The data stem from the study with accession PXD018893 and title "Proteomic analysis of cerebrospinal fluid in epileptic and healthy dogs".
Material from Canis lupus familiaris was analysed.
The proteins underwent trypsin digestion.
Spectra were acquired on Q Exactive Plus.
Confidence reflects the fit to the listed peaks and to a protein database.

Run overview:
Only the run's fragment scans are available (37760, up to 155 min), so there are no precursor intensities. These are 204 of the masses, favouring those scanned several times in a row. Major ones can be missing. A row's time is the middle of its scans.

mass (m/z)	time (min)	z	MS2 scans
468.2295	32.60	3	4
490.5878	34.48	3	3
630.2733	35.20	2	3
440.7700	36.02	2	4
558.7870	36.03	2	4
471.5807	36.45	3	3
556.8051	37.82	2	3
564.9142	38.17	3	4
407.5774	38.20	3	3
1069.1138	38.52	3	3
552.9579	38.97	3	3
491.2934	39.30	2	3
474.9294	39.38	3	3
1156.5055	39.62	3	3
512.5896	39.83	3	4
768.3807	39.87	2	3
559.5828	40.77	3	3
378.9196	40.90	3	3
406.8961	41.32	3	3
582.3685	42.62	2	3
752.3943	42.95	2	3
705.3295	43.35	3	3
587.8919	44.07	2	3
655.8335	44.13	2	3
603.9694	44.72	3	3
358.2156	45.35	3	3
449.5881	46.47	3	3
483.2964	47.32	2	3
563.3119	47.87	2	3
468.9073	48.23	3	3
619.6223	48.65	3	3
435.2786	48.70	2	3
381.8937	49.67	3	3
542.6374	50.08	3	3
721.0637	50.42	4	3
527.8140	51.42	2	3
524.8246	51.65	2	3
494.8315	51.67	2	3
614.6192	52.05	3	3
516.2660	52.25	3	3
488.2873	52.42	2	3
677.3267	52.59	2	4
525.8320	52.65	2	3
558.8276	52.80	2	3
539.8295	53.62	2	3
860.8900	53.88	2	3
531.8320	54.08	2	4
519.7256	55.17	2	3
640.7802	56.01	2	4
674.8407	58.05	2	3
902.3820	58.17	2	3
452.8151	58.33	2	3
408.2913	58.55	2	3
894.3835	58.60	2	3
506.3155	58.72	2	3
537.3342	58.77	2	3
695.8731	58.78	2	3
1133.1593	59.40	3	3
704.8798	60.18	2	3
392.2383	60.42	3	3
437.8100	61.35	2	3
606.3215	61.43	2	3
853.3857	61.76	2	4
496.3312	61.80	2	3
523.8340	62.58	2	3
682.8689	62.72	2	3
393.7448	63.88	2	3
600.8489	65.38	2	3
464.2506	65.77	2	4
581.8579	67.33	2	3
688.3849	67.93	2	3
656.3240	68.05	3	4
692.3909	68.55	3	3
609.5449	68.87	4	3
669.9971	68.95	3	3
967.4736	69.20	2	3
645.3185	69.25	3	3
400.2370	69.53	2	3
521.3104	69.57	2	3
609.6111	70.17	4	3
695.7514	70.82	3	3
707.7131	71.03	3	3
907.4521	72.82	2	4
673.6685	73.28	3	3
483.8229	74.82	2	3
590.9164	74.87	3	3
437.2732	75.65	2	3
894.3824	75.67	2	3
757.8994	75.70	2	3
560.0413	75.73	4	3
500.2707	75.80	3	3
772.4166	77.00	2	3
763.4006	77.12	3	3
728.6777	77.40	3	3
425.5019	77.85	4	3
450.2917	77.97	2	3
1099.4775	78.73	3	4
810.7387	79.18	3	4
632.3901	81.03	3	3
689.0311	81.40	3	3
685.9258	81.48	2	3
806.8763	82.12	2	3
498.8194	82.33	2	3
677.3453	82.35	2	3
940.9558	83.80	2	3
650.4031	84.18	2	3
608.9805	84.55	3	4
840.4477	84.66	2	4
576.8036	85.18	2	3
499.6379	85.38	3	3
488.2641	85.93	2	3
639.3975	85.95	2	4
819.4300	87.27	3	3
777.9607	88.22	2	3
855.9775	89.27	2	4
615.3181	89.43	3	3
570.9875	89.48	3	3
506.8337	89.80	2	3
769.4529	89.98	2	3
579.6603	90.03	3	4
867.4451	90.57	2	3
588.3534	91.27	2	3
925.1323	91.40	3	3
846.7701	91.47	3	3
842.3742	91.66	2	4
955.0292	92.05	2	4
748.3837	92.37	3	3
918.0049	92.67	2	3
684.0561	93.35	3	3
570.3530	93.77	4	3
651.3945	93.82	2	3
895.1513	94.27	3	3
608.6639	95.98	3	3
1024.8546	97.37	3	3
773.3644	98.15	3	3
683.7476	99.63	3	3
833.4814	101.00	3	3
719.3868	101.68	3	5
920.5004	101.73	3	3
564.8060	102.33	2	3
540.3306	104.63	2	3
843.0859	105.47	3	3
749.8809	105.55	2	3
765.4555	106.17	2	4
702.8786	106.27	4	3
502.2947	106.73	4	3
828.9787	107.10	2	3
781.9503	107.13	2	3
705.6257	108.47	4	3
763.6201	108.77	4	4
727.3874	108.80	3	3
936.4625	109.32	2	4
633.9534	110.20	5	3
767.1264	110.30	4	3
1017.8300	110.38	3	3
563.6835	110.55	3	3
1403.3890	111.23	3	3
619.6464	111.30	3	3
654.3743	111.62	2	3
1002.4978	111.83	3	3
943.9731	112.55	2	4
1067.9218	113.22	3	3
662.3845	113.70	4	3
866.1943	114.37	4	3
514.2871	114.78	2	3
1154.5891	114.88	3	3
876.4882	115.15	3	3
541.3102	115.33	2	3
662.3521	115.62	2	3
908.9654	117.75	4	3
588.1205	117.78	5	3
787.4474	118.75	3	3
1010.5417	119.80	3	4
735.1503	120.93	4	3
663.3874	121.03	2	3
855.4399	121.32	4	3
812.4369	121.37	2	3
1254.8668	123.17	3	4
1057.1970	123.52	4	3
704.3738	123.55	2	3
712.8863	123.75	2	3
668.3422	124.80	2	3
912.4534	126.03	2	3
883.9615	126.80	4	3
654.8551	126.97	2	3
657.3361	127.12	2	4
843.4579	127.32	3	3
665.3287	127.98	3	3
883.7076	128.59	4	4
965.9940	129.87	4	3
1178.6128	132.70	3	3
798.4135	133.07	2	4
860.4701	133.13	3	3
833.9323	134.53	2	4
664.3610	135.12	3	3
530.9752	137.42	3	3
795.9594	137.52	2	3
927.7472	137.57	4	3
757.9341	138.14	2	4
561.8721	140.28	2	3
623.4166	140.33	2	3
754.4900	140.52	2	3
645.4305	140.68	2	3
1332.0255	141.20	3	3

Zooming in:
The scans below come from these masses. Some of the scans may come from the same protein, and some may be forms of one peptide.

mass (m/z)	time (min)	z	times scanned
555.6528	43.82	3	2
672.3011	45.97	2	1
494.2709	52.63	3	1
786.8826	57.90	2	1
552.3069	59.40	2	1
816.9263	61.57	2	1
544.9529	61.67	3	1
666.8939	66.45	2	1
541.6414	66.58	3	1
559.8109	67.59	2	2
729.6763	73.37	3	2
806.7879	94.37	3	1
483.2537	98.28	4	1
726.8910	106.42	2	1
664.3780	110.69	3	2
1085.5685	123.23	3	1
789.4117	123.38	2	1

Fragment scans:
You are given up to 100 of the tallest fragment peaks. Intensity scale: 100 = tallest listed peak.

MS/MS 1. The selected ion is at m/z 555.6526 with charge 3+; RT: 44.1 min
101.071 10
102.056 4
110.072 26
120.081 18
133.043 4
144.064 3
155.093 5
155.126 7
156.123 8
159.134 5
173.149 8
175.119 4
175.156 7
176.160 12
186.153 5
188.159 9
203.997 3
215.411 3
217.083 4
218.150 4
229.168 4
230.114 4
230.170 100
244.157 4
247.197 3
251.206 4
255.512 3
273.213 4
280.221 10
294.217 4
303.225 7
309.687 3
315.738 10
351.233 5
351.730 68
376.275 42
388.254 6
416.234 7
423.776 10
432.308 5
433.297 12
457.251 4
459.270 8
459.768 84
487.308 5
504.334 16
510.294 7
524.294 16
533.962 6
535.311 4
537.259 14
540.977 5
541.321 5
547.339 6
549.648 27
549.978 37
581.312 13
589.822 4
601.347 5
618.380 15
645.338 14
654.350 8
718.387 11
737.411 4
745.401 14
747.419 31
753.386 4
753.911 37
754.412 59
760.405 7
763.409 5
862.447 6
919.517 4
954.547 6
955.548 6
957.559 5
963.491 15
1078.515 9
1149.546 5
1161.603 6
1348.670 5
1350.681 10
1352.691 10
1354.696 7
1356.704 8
Shortlist: {"(tmt)-K(tmt)DTDENQK(tmt)": "high, 99%"}
Source protein: Complement factor I (CFI, A0A8I3Q318)
Matched peaks: 101.071 = Imm-Q, 102.056 = Imm-E, 217.083 = internal DT, 230.170 = intact tag, 244.157 = y2-NH3++, 294.217 = b1++, 351.730 = b2++, 376.275 = y1, 459.768 = b4++, 487.308 = y2-NH3, 504.334 = y2, 524.294 = b5++, 549.648 = precursor-H2O+++, 549.978 = precursor-NH3+++, 581.312 = b6++, 601.347 = y3-NH3, 618.380 = y3, 645.338 = b7++, 747.419 = y4, 862.447 = y5, 963.491 = y6, 1078.515 = y7, 1161.603 = b6

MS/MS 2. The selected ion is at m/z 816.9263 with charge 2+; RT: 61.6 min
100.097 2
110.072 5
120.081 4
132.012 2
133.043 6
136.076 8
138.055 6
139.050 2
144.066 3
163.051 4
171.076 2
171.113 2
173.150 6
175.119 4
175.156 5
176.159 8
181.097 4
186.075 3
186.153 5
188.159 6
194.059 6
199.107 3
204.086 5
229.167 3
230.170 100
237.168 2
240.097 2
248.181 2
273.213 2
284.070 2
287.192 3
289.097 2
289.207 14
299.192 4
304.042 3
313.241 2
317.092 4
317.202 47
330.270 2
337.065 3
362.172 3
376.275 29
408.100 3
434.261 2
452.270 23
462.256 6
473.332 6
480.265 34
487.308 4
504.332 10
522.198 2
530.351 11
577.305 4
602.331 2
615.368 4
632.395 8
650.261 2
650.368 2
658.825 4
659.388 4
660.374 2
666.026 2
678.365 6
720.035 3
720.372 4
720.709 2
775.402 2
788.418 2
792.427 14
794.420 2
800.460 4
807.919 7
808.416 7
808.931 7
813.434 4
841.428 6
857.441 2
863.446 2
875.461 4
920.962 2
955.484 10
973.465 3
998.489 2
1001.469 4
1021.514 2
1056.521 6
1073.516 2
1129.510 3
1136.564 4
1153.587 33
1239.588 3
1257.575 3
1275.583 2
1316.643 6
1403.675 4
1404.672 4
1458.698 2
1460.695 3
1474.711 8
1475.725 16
Shortlist: {"(tmt)-SYPTYC(cam)QQK(tmt)": "high, 99%"}
Source protein: Complement factor I (CFI, A0A8I3Q318)
Matched peaks: 133.043 = Imm-C(cam), 136.076 = Imm-Y, 171.113 = internal PT-CO, 181.097 = internal PT-H2O, 199.107 = internal PT, 230.170 = intact tag, 289.097 = internal C(cam)Q, 289.207 = a1, 317.202 = b1, 362.172 = internal YPT, 376.275 = y1, 452.270 = a2, 462.256 = b2-H2O, 480.265 = b2, 487.308 = y2-NH3, 504.332 = y2, 522.198 = internal PTYC(cam), 577.305 = y7++, 615.368 = y3-NH3, 632.395 = y3, 650.261 = internal PTYC(cam)Q, 650.368 = a4, 658.825 = y8++, 678.365 = b4, 775.402 = y4-NH3, 792.427 = y4, 807.919 = precursor-H2O++, 808.416 = precursor-NH3++, 813.434 = a5, 841.428 = b5, 955.484 = y5, 973.465 = a6, 1001.469 = b6, 1056.521 = y6, 1129.510 = b7, 1136.564 = y7-NH3, 1153.587 = y7, 1239.588 = b8-H2O, 1257.575 = b8, 1316.643 = y8

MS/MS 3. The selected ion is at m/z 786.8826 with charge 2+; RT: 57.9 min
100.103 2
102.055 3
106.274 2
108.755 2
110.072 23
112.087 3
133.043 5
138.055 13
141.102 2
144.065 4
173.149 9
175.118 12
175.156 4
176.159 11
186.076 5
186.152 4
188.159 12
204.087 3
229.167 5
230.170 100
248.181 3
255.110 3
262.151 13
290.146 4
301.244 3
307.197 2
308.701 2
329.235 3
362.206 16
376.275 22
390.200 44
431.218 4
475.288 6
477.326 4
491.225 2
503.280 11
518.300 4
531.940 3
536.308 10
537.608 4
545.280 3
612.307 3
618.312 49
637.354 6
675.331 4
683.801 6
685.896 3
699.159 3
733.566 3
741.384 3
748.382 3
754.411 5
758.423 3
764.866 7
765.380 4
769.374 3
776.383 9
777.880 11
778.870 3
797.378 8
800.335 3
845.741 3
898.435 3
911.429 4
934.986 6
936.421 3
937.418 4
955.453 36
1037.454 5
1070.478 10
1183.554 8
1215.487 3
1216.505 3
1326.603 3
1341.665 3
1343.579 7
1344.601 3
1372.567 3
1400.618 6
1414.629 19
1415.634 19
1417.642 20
Shortlist: {"(tmt)-C(cam)IDGTC(cam)TC(cam)K(tmt)": "high, 99%"}
Source protein: Complement factor I (CFI, A0A8I3Q318)
Matched peaks: 133.043 = Imm-C(cam), 230.170 = intact tag, 362.206 = a1, 376.275 = y1, 390.200 = b1, 475.288 = a2, 503.280 = b2, 536.308 = y2, 618.312 = b3, 637.354 = y3, 675.331 = b4, 748.382 = a5, 776.383 = b5, 777.880 = precursor-H2O++, 797.378 = y4, 898.435 = y5, 936.421 = b6, 955.453 = y6, 1037.454 = b7, 1070.478 = y7, 1183.554 = y8

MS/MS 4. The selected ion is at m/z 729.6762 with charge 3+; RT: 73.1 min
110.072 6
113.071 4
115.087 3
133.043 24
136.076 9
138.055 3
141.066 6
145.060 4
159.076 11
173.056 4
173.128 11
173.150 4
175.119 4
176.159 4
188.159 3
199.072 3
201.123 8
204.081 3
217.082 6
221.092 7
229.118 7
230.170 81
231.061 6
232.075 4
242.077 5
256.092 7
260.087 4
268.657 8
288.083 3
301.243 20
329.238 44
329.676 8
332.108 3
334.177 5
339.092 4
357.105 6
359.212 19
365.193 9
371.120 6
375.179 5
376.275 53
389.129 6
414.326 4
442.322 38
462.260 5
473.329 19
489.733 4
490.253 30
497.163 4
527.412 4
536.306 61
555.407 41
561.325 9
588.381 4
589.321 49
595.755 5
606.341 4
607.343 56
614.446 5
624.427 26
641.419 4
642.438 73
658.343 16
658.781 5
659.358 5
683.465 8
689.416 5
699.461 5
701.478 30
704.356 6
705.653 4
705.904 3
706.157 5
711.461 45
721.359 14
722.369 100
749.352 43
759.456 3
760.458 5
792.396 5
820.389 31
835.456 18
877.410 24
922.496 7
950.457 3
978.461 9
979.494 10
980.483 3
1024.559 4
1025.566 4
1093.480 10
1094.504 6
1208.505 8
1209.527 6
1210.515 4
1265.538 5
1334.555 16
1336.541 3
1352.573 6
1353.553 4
Shortlist: {"(tmt)-EMVC(cam)AGTDDGSIDAC(cam)K(tmt)": "high, 99%"}
Source protein: Complement factor I (CFI, A0A8I3Q318)
Matched peaks: 133.043 = Imm-C(cam), 141.066 = internal GT-H2O, 145.060 = internal GS, 159.076 = internal GT, 173.056 = internal DG, 173.128 = internal SI-CO, 199.072 = internal TD-H2O, 201.123 = internal SI, 204.081 = internal C(cam)A-CO, 217.082 = internal TD, 229.118 = internal ID, 230.170 = intact tag, 231.061 = internal DD, 232.075 = internal C(cam)A, 242.077 = internal DGS-H2O, 260.087 = internal DGS, 268.657 = y2++, 288.083 = internal DDG, 332.108 = internal TDD, 359.212 = b1, 376.275 = y1, 389.129 = internal GTDD, 462.260 = a2, 490.253 = b2, 536.306 = y2, 561.325 = a3, 589.321 = b3, 607.343 = y3, 704.356 = y4-H2O, 721.359 = a4, 722.369 = y4, 749.352 = b4, 792.396 = a5, 820.389 = b5, 835.456 = y5, 877.410 = b6, 950.457 = a7, 978.461 = b7, 1093.480 = b8, 1208.505 = b9, 1265.538 = b10, 1334.555 = b11-H2O, 1352.573 = b11

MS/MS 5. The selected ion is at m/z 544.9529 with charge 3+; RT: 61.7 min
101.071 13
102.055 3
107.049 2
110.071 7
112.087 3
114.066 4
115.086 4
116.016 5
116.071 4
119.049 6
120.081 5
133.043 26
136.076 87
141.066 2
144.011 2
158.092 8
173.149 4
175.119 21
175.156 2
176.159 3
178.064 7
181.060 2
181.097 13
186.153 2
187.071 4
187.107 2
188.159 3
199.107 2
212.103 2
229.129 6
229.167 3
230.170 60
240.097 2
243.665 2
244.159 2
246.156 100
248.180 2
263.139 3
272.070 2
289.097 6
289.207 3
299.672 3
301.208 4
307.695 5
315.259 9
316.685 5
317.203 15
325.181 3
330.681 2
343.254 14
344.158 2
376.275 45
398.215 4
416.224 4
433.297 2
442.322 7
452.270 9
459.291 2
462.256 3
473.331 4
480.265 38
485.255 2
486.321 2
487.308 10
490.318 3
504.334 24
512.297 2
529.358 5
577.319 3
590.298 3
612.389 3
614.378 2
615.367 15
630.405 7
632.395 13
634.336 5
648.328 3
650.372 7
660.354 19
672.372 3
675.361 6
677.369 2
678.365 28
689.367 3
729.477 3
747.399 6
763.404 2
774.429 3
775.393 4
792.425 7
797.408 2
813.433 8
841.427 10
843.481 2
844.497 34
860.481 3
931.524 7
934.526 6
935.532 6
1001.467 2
Same neutral mass as scan 2, at another charge and at about the same time. The peaks in common include scan 2's b2, b4, b5, b6, y1, y2, y3 and y4.
Shortlist: {"(tmt)-SYPTYC(cam)QQK(tmt)": "high, 99%"}
Source protein: Complement factor I (CFI, A0A8I3Q318)
Matched peaks: 101.071 = Imm-Q, 133.043 = Imm-C(cam), 136.076 = Imm-Y, 230.170 = intact tag, 244.159 = y2-NH3++, 289.207 = a1, 317.203 = b1, 376.275 = y1, 452.270 = a2, 462.256 = b2-H2O, 480.265 = b2, 486.321 = y2-H2O, 487.308 = y2-NH3, 504.334 = y2, 577.319 = b3, 614.378 = y3-H2O, 615.367 = y3-NH3, 632.395 = y3, 650.372 = a4, 660.354 = b4-H2O, 678.365 = b4, 775.393 = y4-NH3, 792.425 = y4, 813.433 = a5, 841.427 = b5, 1001.467 = b6

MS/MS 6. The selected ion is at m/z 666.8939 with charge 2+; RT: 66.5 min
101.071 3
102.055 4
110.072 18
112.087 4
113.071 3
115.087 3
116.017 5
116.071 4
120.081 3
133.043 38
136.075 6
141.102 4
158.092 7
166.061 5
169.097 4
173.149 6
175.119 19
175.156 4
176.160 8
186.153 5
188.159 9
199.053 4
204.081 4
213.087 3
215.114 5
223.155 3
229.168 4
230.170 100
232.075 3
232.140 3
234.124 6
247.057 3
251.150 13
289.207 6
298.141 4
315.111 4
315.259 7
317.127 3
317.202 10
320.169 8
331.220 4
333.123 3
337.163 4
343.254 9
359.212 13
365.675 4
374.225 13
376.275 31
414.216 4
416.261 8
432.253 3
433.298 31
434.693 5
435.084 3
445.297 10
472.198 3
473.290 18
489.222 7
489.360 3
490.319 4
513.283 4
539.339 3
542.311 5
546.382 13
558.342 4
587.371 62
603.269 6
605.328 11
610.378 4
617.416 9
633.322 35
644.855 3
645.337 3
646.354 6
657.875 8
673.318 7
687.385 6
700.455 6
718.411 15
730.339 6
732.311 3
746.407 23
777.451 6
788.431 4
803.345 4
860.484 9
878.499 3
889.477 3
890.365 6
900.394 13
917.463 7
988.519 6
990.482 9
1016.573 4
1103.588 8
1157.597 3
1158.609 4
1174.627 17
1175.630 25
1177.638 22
Shortlist: {"(tmt)-SGVC(cam)IPNK(tmt)": "fairly high, 90%"}
Source protein: Complement factor I (CFI, A0A8I3Q318)
Matched peaks: 133.043 = Imm-C(cam), 230.170 = intact tag, 289.207 = a1, 317.127 = internal GVC(cam), 317.202 = b1, 374.225 = b2, 376.275 = y1, 445.297 = a3, 473.290 = b3, 490.319 = y2, 587.371 = y3, 605.328 = a4, 633.322 = b4, 700.455 = y4, 718.411 = a5, 746.407 = b5, 860.484 = y5, 1016.573 = y7

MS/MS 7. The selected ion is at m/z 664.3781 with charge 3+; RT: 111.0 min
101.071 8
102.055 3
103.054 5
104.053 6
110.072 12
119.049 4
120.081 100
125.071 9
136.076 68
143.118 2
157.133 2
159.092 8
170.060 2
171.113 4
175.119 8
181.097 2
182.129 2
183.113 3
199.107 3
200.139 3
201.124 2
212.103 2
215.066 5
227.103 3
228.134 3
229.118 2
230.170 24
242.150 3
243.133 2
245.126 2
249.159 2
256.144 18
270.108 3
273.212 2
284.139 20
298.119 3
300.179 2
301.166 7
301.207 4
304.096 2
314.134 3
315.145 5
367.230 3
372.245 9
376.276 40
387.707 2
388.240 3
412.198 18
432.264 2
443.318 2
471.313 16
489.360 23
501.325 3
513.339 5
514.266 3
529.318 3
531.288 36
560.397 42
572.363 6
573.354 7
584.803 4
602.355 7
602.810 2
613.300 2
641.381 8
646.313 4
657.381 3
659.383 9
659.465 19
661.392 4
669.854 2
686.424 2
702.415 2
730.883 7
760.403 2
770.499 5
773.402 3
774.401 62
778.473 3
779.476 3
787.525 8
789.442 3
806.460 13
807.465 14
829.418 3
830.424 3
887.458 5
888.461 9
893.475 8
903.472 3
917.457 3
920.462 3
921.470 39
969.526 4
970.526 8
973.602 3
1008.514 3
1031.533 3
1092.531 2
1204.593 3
Shortlist: {"(tmt)-AAVMGDFPWQVAIK(tmt)": "high, 99%"}
Source protein: Complement factor I (CFI, A0A8I3Q318)
Matched peaks: 101.071 = Imm-Q, 104.053 = Imm-M, 120.081 = Imm-F, 143.118 = internal AV-CO, 159.092 = Imm-W, 171.113 = internal AV, 200.139 = internal QV-CO, 228.134 = internal QV, 230.170 = intact tag, 245.126 = internal FP, 256.144 = internal PW-CO, 273.212 = a1, 284.139 = internal PW, 301.207 = b1, 304.096 = internal MGD, 315.145 = internal WQ, 372.245 = b2, 376.276 = y1, 412.198 = internal PWQ, 443.318 = a3, 471.313 = b3, 489.360 = y2, 560.397 = y3, 602.355 = b4, 659.465 = y4, 770.499 = y5-NH3, 774.401 = b6, 787.525 = y5, 893.475 = a7, 921.470 = b7, 973.602 = y6, 1204.593 = b9

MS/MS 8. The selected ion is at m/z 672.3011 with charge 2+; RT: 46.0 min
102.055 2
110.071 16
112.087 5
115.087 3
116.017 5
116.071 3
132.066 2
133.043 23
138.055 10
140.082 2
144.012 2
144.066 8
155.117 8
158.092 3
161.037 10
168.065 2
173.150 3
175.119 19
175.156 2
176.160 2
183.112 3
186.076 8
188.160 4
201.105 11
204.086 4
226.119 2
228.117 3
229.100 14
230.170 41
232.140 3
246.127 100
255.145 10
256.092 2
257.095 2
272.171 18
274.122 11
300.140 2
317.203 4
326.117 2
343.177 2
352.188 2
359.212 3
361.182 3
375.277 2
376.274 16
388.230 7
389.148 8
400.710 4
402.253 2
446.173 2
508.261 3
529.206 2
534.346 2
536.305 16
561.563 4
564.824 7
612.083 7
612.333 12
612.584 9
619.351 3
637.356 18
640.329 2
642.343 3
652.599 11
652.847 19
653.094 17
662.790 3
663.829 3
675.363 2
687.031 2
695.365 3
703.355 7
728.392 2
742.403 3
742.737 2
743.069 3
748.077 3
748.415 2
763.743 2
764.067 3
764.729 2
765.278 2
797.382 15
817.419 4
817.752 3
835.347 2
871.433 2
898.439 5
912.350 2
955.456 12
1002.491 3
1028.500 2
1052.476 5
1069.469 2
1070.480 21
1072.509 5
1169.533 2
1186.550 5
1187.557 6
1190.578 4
Compared with scan 3, this peptide measures about 229.16 Da lighter. Shared peaks include scan 3's y1, y2, y3, y4, y5, y6 and y7. Shifted by that mass: that scan's b2 to 274.122, b3 to 389.148, b4 to 446.173.
Shortlist: {"C(cam)IDGTC(cam)TC(cam)K(tmt)": "high, 99%"}
Source protein: Complement factor I (CFI, A0A8I3Q318)
Matched peaks: 133.043 = a1, 230.170 = intact tag, 246.127 = a2, 274.122 = b2, 376.274 = y1, 389.148 = b3, 446.173 = b4, 529.206 = b5-H2O, 536.305 = y2, 619.351 = y3-H2O, 637.356 = y3, 797.382 = y4, 898.439 = y5, 955.456 = y6, 1052.476 = y7-H2O, 1070.480 = y7

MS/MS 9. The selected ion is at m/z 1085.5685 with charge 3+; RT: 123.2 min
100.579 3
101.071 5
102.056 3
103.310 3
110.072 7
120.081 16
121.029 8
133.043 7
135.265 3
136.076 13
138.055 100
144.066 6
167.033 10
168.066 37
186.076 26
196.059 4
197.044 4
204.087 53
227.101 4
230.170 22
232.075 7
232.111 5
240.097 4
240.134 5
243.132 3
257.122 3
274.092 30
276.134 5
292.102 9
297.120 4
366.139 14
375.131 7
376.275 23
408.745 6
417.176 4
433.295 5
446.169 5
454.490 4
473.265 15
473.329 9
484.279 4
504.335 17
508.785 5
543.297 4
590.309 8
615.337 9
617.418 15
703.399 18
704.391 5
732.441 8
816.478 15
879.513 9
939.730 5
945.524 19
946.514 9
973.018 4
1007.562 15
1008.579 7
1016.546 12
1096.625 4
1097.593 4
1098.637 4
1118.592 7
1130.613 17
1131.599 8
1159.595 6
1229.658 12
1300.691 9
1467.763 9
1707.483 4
Shortlist: {"(tmt)-SWSILEANVAC(cam)VDLGFQQGAFDIQK(tmt)": "high, 99%"}
Source protein: Complement factor I (CFI, A0A8I3Q318)
Matched peaks: 101.071 = Imm-Q, 102.056 = Imm-E, 120.081 = Imm-F, 133.043 = Imm-C(cam), 230.170 = intact tag, 257.122 = internal QGA, 276.134 = internal GAF, 375.131 = internal C(cam)VD, 376.275 = y1, 446.169 = internal AC(cam)VD, 504.335 = y2, 590.309 = b3, 617.418 = y3, 703.399 = b4, 732.441 = y4, 816.478 = b5, 879.513 = y5, 945.524 = b6, 1007.562 = y7, 1016.546 = b7, 1118.592 = y8-NH3, 1130.613 = b8, 1229.658 = b9, 1300.691 = b10, 1467.763 = y11

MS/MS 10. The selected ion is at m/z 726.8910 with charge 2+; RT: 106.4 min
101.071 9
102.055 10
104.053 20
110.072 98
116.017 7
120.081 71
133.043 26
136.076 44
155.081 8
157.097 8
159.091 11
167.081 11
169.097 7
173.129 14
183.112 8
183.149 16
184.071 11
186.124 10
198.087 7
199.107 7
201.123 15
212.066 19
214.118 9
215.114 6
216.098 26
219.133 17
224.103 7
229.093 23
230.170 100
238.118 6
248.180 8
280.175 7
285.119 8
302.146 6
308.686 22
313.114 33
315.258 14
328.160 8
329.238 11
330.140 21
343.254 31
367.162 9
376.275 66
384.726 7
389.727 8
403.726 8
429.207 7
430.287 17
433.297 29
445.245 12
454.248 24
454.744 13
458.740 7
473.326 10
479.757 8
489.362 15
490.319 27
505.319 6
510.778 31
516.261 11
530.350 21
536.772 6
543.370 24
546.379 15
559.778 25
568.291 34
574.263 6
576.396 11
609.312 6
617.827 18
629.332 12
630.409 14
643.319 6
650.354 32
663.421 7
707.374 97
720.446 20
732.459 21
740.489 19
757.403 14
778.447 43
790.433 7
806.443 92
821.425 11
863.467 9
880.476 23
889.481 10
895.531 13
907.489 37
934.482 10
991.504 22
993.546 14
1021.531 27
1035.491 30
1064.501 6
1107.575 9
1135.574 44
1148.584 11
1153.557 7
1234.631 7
Shortlist: {"(tmt)-LFC(cam)GVTNNVLS": "high, 99%"}
Source protein: Complement factor I (CFI, A0A8I3Q318)
Matched peaks: 120.081 = Imm-F, 133.043 = Imm-C(cam), 201.123 = y2-H2O, 219.133 = y2, 230.170 = intact tag, 315.258 = a1, 328.160 = internal NNV, 330.140 = internal TNN, 343.254 = b1, 429.207 = internal VTNN, 490.319 = b2, 650.354 = b3, 707.374 = b4, 778.447 = a5, 806.443 = b5, 889.481 = b6-H2O, 907.489 = b6, 1021.531 = b7, 1107.575 = a8, 1135.574 = b8, 1234.631 = b9

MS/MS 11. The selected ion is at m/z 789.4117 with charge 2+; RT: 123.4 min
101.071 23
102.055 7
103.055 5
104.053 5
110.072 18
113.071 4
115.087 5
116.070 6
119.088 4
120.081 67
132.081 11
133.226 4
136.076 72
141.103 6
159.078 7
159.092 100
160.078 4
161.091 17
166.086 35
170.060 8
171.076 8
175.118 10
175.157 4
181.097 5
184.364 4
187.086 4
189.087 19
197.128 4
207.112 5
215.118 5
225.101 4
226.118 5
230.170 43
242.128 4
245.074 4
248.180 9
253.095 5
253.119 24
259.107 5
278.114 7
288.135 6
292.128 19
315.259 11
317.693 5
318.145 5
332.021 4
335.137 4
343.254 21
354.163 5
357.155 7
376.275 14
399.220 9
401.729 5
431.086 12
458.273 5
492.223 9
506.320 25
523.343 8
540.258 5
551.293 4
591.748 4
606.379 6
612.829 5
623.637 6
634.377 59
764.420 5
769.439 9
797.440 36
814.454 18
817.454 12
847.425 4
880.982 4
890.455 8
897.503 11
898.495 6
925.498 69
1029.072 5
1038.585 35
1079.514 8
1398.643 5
Shortlist: {"(tmt)-IYQYQIWTSF": "high, 99%"}
Source protein: Complement factor I (CFI, A0A8I3Q318)
Matched peaks: 101.071 = Imm-Q, 120.081 = Imm-F, 136.076 = Imm-Y, 159.092 = Imm-W, 161.091 = internal TS-CO, 166.086 = y1, 171.076 = internal TS-H2O, 189.087 = internal TS, 230.170 = intact tag, 253.119 = y2, 288.135 = internal WT, 292.128 = internal YQ, 315.259 = a1, 343.254 = b1, 354.163 = y3, 506.320 = b2, 606.379 = a3, 634.377 = b3, 797.440 = b4, 897.503 = a5, 925.498 = b5, 1038.585 = b6

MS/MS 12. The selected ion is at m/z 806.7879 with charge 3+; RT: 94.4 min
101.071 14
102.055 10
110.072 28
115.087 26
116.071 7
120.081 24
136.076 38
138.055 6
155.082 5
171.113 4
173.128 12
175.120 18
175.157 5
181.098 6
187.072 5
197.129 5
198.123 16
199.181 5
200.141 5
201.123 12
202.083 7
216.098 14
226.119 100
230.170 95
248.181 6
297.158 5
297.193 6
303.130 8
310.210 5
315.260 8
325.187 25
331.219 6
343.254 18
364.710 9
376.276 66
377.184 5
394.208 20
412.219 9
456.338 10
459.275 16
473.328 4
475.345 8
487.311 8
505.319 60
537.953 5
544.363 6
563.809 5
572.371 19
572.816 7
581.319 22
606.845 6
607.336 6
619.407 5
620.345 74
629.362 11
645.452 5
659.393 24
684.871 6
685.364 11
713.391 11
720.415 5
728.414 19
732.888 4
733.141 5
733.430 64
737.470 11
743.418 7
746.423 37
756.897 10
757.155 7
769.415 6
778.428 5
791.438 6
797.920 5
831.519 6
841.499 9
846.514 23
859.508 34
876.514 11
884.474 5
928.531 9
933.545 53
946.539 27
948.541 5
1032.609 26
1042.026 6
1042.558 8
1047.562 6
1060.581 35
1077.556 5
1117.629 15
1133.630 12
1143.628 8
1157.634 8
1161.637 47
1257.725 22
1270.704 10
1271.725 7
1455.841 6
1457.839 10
Shortlist: {"(tmt)-TQLSSLSNTPQVSLLDEK(tmt)": "high, 99%"}
Source protein: Complement factor I (CFI, A0A8I3Q318)
Matched peaks: 101.071 = Imm-Q, 102.055 = Imm-E, 173.128 = internal LS-CO, 198.123 = internal PQ-CO, 201.123 = internal LS, 202.083 = internal SN, 216.098 = internal NT, 226.119 = internal PQ, 230.170 = intact tag, 303.130 = internal SNT, 325.187 = internal PQV, 331.219 = b1, 376.276 = y1, 412.219 = internal PQVS, 459.275 = b2, 487.311 = y2-H2O, 505.319 = y2, 544.363 = a3, 620.345 = y3, 629.362 = y9++, 659.393 = b4, 728.414 = b5-H2O, 733.430 = y4, 746.423 = b5, 831.519 = a6, 841.499 = b6-H2O, 846.514 = y5, 859.508 = b6, 928.531 = b7-H2O, 933.545 = y6, 946.539 = b7, 1032.609 = y7, 1060.581 = b8, 1133.630 = a9, 1143.628 = b9-H2O, 1161.637 = b9, 1257.725 = y9

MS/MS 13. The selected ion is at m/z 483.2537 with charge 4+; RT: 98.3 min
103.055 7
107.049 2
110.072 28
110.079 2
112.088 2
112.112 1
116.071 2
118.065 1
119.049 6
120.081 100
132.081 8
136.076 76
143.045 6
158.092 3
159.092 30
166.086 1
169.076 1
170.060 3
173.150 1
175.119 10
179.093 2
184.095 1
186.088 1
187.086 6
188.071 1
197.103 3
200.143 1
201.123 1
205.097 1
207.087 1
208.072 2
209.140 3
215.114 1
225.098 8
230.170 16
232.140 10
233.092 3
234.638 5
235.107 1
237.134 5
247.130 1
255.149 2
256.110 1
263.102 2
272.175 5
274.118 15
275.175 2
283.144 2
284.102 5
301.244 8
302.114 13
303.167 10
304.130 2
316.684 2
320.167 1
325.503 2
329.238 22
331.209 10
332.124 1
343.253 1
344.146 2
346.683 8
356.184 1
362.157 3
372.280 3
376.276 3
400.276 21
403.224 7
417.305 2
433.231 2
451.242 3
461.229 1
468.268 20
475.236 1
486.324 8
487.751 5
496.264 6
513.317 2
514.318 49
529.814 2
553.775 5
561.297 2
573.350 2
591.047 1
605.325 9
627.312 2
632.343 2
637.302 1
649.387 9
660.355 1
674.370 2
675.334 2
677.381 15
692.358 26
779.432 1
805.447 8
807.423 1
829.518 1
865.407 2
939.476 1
Shortlist: {"(tmt)-VANYFDWISHHVGR": "high, 99%"}
Source protein: Complement factor I (CFI, A0A8I3Q318)
Matched peaks: 110.072 = Imm-H, 112.088 = Imm-R-NH3, 120.081 = Imm-F, 136.076 = Imm-Y, 158.092 = y1-NH3, 159.092 = Imm-W, 175.119 = y1, 186.088 = internal AN, 197.103 = internal SH-CO, 201.123 = internal IS, 207.087 = internal SH-H2O, 209.140 = internal HV-CO, 215.114 = y2-NH3, 225.098 = internal SH, 230.170 = intact tag, 232.140 = y2, 234.638 = y4++, 235.107 = internal FD-CO, 237.134 = internal HV, 263.102 = internal FD, 274.118 = internal DW-CO, 301.244 = a1, 302.114 = internal DW, 303.167 = y5++, 329.238 = b1, 331.209 = y3, 344.146 = internal SHH-H2O, 346.683 = y6++, 362.157 = internal SHH, 372.280 = a2, 400.276 = b2, 403.224 = y7++, 451.242 = y4-NH3, 468.268 = y4, 486.324 = a3, 487.751 = y8-NH3++, 496.264 = y8++, 514.318 = b3, 553.775 = y9++, 605.325 = y5, 627.312 = y10++, 649.387 = a4, 660.355 = b4-NH3, 675.334 = y6-NH3, 677.381 = b4, 692.358 = y6, 805.447 = y7, 807.423 = b5-NH3, 939.476 = b6

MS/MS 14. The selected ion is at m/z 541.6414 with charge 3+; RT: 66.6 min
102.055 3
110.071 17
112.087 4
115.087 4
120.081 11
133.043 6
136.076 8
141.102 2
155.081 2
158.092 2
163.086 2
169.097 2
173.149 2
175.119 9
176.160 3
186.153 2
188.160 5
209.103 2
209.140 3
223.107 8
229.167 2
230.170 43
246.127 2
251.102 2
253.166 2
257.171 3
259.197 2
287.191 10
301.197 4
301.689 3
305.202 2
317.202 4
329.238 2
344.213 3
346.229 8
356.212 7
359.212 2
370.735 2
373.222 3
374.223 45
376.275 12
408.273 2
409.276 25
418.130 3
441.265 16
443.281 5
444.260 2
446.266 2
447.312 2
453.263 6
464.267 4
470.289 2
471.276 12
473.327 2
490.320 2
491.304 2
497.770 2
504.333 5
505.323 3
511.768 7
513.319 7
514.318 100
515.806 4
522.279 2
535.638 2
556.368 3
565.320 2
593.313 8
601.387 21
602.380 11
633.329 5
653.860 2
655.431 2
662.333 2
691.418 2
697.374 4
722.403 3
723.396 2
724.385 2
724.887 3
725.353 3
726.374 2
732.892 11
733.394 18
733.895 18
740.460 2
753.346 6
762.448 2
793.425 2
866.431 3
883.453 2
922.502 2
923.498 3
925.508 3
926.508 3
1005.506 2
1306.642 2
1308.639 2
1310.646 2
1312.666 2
Shortlist: {"(tmt)-SFEC(cam)LRPGAK(tmt)": "high, 99%"}
Source protein: Complement factor I (CFI, A0A8I3Q318)
Matched peaks: 102.055 = Imm-E, 112.087 = Imm-R-NH3, 120.081 = Imm-F, 133.043 = Imm-C(cam), 230.170 = intact tag, 301.197 = y4++, 317.202 = b1, 370.735 = y5-NH3++, 376.275 = y1, 447.312 = y2, 464.267 = b2, 504.333 = y3, 511.768 = b6++, 515.806 = y7++, 535.638 = precursor-H2O+++, 565.320 = a3, 593.313 = b3, 601.387 = y4, 653.860 = y9++, 725.353 = a4, 740.460 = y5-NH3, 753.346 = b4, 866.431 = b5, 1005.506 = b6-NH3

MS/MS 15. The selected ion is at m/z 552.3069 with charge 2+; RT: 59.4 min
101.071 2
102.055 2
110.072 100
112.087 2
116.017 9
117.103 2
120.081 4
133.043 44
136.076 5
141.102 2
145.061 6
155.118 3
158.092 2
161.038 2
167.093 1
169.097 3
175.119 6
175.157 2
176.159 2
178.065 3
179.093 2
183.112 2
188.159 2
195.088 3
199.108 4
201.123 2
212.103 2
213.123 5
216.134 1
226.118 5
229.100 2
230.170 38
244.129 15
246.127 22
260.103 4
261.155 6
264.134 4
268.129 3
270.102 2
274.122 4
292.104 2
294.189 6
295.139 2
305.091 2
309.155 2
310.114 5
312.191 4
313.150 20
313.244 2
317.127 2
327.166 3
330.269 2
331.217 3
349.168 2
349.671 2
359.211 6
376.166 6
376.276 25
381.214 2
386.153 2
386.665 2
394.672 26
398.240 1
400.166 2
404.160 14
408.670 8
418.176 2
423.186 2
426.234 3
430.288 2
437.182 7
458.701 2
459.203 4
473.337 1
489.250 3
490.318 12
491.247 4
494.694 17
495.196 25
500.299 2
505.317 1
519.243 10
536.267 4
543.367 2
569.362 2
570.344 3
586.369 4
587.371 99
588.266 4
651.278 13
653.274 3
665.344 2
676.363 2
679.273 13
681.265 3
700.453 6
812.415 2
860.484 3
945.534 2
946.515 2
Compared with scan 6, the neutral mass is about 229.17 Da lighter. Recurring here: scan 6's y1, y2, y3, y4 and y5.
Shortlist: {"SGVC(cam)IPNK(tmt)": "high, 99%"}
Source protein: Complement factor I (CFI, A0A8I3Q318)
Matched peaks: 133.043 = Imm-C(cam), 145.061 = b2, 216.134 = a3, 226.118 = b3-H2O, 230.170 = intact tag, 244.129 = b3, 317.127 = internal GVC(cam), 376.166 = a4, 376.276 = y1, 386.153 = b4-H2O, 404.160 = b4, 490.318 = y2, 569.362 = y3-H2O, 570.344 = y3-NH3, 587.371 = y3, 700.453 = y4, 860.484 = y5

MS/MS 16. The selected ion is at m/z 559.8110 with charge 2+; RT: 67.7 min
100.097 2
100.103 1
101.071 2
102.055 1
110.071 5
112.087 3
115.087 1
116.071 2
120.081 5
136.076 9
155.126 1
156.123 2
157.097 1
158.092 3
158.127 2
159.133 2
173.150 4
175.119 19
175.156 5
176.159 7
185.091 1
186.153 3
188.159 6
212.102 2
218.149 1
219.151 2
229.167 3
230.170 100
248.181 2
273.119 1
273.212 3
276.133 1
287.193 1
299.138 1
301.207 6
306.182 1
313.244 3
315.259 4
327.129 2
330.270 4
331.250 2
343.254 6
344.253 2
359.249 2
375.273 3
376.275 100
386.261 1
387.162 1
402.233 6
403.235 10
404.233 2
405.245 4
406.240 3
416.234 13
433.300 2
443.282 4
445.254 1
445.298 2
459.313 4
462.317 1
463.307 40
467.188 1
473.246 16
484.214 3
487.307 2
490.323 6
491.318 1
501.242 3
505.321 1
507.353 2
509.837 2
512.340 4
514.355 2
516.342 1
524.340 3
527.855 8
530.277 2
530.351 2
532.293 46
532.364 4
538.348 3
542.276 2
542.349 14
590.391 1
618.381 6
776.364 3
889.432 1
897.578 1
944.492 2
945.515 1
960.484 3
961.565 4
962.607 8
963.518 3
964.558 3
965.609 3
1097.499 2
Shortlist: no confident match

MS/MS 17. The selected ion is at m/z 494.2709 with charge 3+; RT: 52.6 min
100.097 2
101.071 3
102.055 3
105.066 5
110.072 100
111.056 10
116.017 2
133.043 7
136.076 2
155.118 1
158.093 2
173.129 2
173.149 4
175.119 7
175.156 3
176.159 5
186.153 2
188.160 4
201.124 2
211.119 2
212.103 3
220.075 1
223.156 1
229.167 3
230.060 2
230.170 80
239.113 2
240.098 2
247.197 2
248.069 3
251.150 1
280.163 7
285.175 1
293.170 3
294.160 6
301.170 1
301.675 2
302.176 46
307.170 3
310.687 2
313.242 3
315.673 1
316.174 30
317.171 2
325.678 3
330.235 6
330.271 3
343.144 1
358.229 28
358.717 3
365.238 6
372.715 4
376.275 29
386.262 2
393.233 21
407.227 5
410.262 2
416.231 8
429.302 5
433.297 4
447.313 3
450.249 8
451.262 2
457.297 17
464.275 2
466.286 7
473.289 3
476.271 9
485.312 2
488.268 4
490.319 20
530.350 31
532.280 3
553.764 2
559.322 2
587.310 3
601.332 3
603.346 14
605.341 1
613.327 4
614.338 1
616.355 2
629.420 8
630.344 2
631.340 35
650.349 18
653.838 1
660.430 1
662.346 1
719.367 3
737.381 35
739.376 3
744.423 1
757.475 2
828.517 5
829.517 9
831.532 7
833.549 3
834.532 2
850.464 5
Shortlist: {"(tmt)-YTHLSC(cam)NK(tmt)": "high, 99%"}
Source protein: Complement factor I (CFI, A0A8I3Q318)
Matched peaks: 110.072 = Imm-H, 133.043 = Imm-C(cam), 136.076 = Imm-Y, 173.129 = internal LS-CO, 201.124 = internal LS, 211.119 = internal TH-CO, 220.075 = internal SC(cam)-CO, 223.156 = internal HL-CO, 230.060 = internal SC(cam)-H2O, 230.170 = intact tag, 239.113 = internal TH, 248.069 = internal SC(cam), 251.150 = internal HL, 307.170 = b3-H2O++, 316.174 = b3++, 325.678 = y3++, 365.238 = a1, 372.715 = b4++, 376.275 = y1, 393.233 = b1, 407.227 = b5-H2O++, 416.231 = b5++, 466.286 = a2, 473.289 = y2-NH3, 476.271 = b2-H2O, 488.268 = precursor-H2O+++, 490.319 = y2, 603.346 = a3, 613.327 = b3-H2O, 631.340 = b3, 650.349 = y3, 719.367 = y4-H2O, 737.381 = y4, 744.423 = b4, 850.464 = y5

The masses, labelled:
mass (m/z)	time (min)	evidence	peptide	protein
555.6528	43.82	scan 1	(tmt)-K(tmt)DTDENQK(tmt)	CFI
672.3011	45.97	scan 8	C(cam)IDGTC(cam)TC(cam)K(tmt)	CFI
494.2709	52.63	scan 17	(tmt)-YTHLSC(cam)NK(tmt)	CFI
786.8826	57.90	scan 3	(tmt)-C(cam)IDGTC(cam)TC(cam)K(tmt)	CFI
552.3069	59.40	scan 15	SGVC(cam)IPNK(tmt)	CFI
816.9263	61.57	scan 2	(tmt)-SYPTYC(cam)QQK(tmt)	CFI
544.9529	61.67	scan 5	(tmt)-SYPTYC(cam)QQK(tmt)	CFI
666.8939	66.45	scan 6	(tmt)-SGVC(cam)IPNK(tmt)	CFI
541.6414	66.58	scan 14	(tmt)-SFEC(cam)LRPGAK(tmt)	CFI
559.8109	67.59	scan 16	unknown	-
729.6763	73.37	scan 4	(tmt)-EMVC(cam)AGTDDGSIDAC(cam)K(tmt)	CFI
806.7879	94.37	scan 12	(tmt)-TQLSSLSNTPQVSLLDEK(tmt)	CFI
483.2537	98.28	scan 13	(tmt)-VANYFDWISHHVGR	CFI
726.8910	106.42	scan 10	(tmt)-LFC(cam)GVTNNVLS	CFI
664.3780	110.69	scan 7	(tmt)-AAVMGDFPWQVAIK(tmt)	CFI
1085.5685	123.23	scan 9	(tmt)-SWSILEANVAC(cam)VDLGFQQGAFDIQK(tmt)	CFI
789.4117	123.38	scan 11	(tmt)-IYQYQIWTSF	CFI

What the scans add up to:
- Scans 1, 2, 3, 4, 5, 6, 7, 8, 9, 10, 11, 12, 13, 14, 15 and 17: 13 peptides of Complement factor I (CFI, A0A8I3Q318). These scans cover residues 19-26, 32-49, 55-62, 71-79, 98-116, 161-185, 284-291, 342-352, 362-375, 404-413, 523-538 and 578-591 of its 599 residues.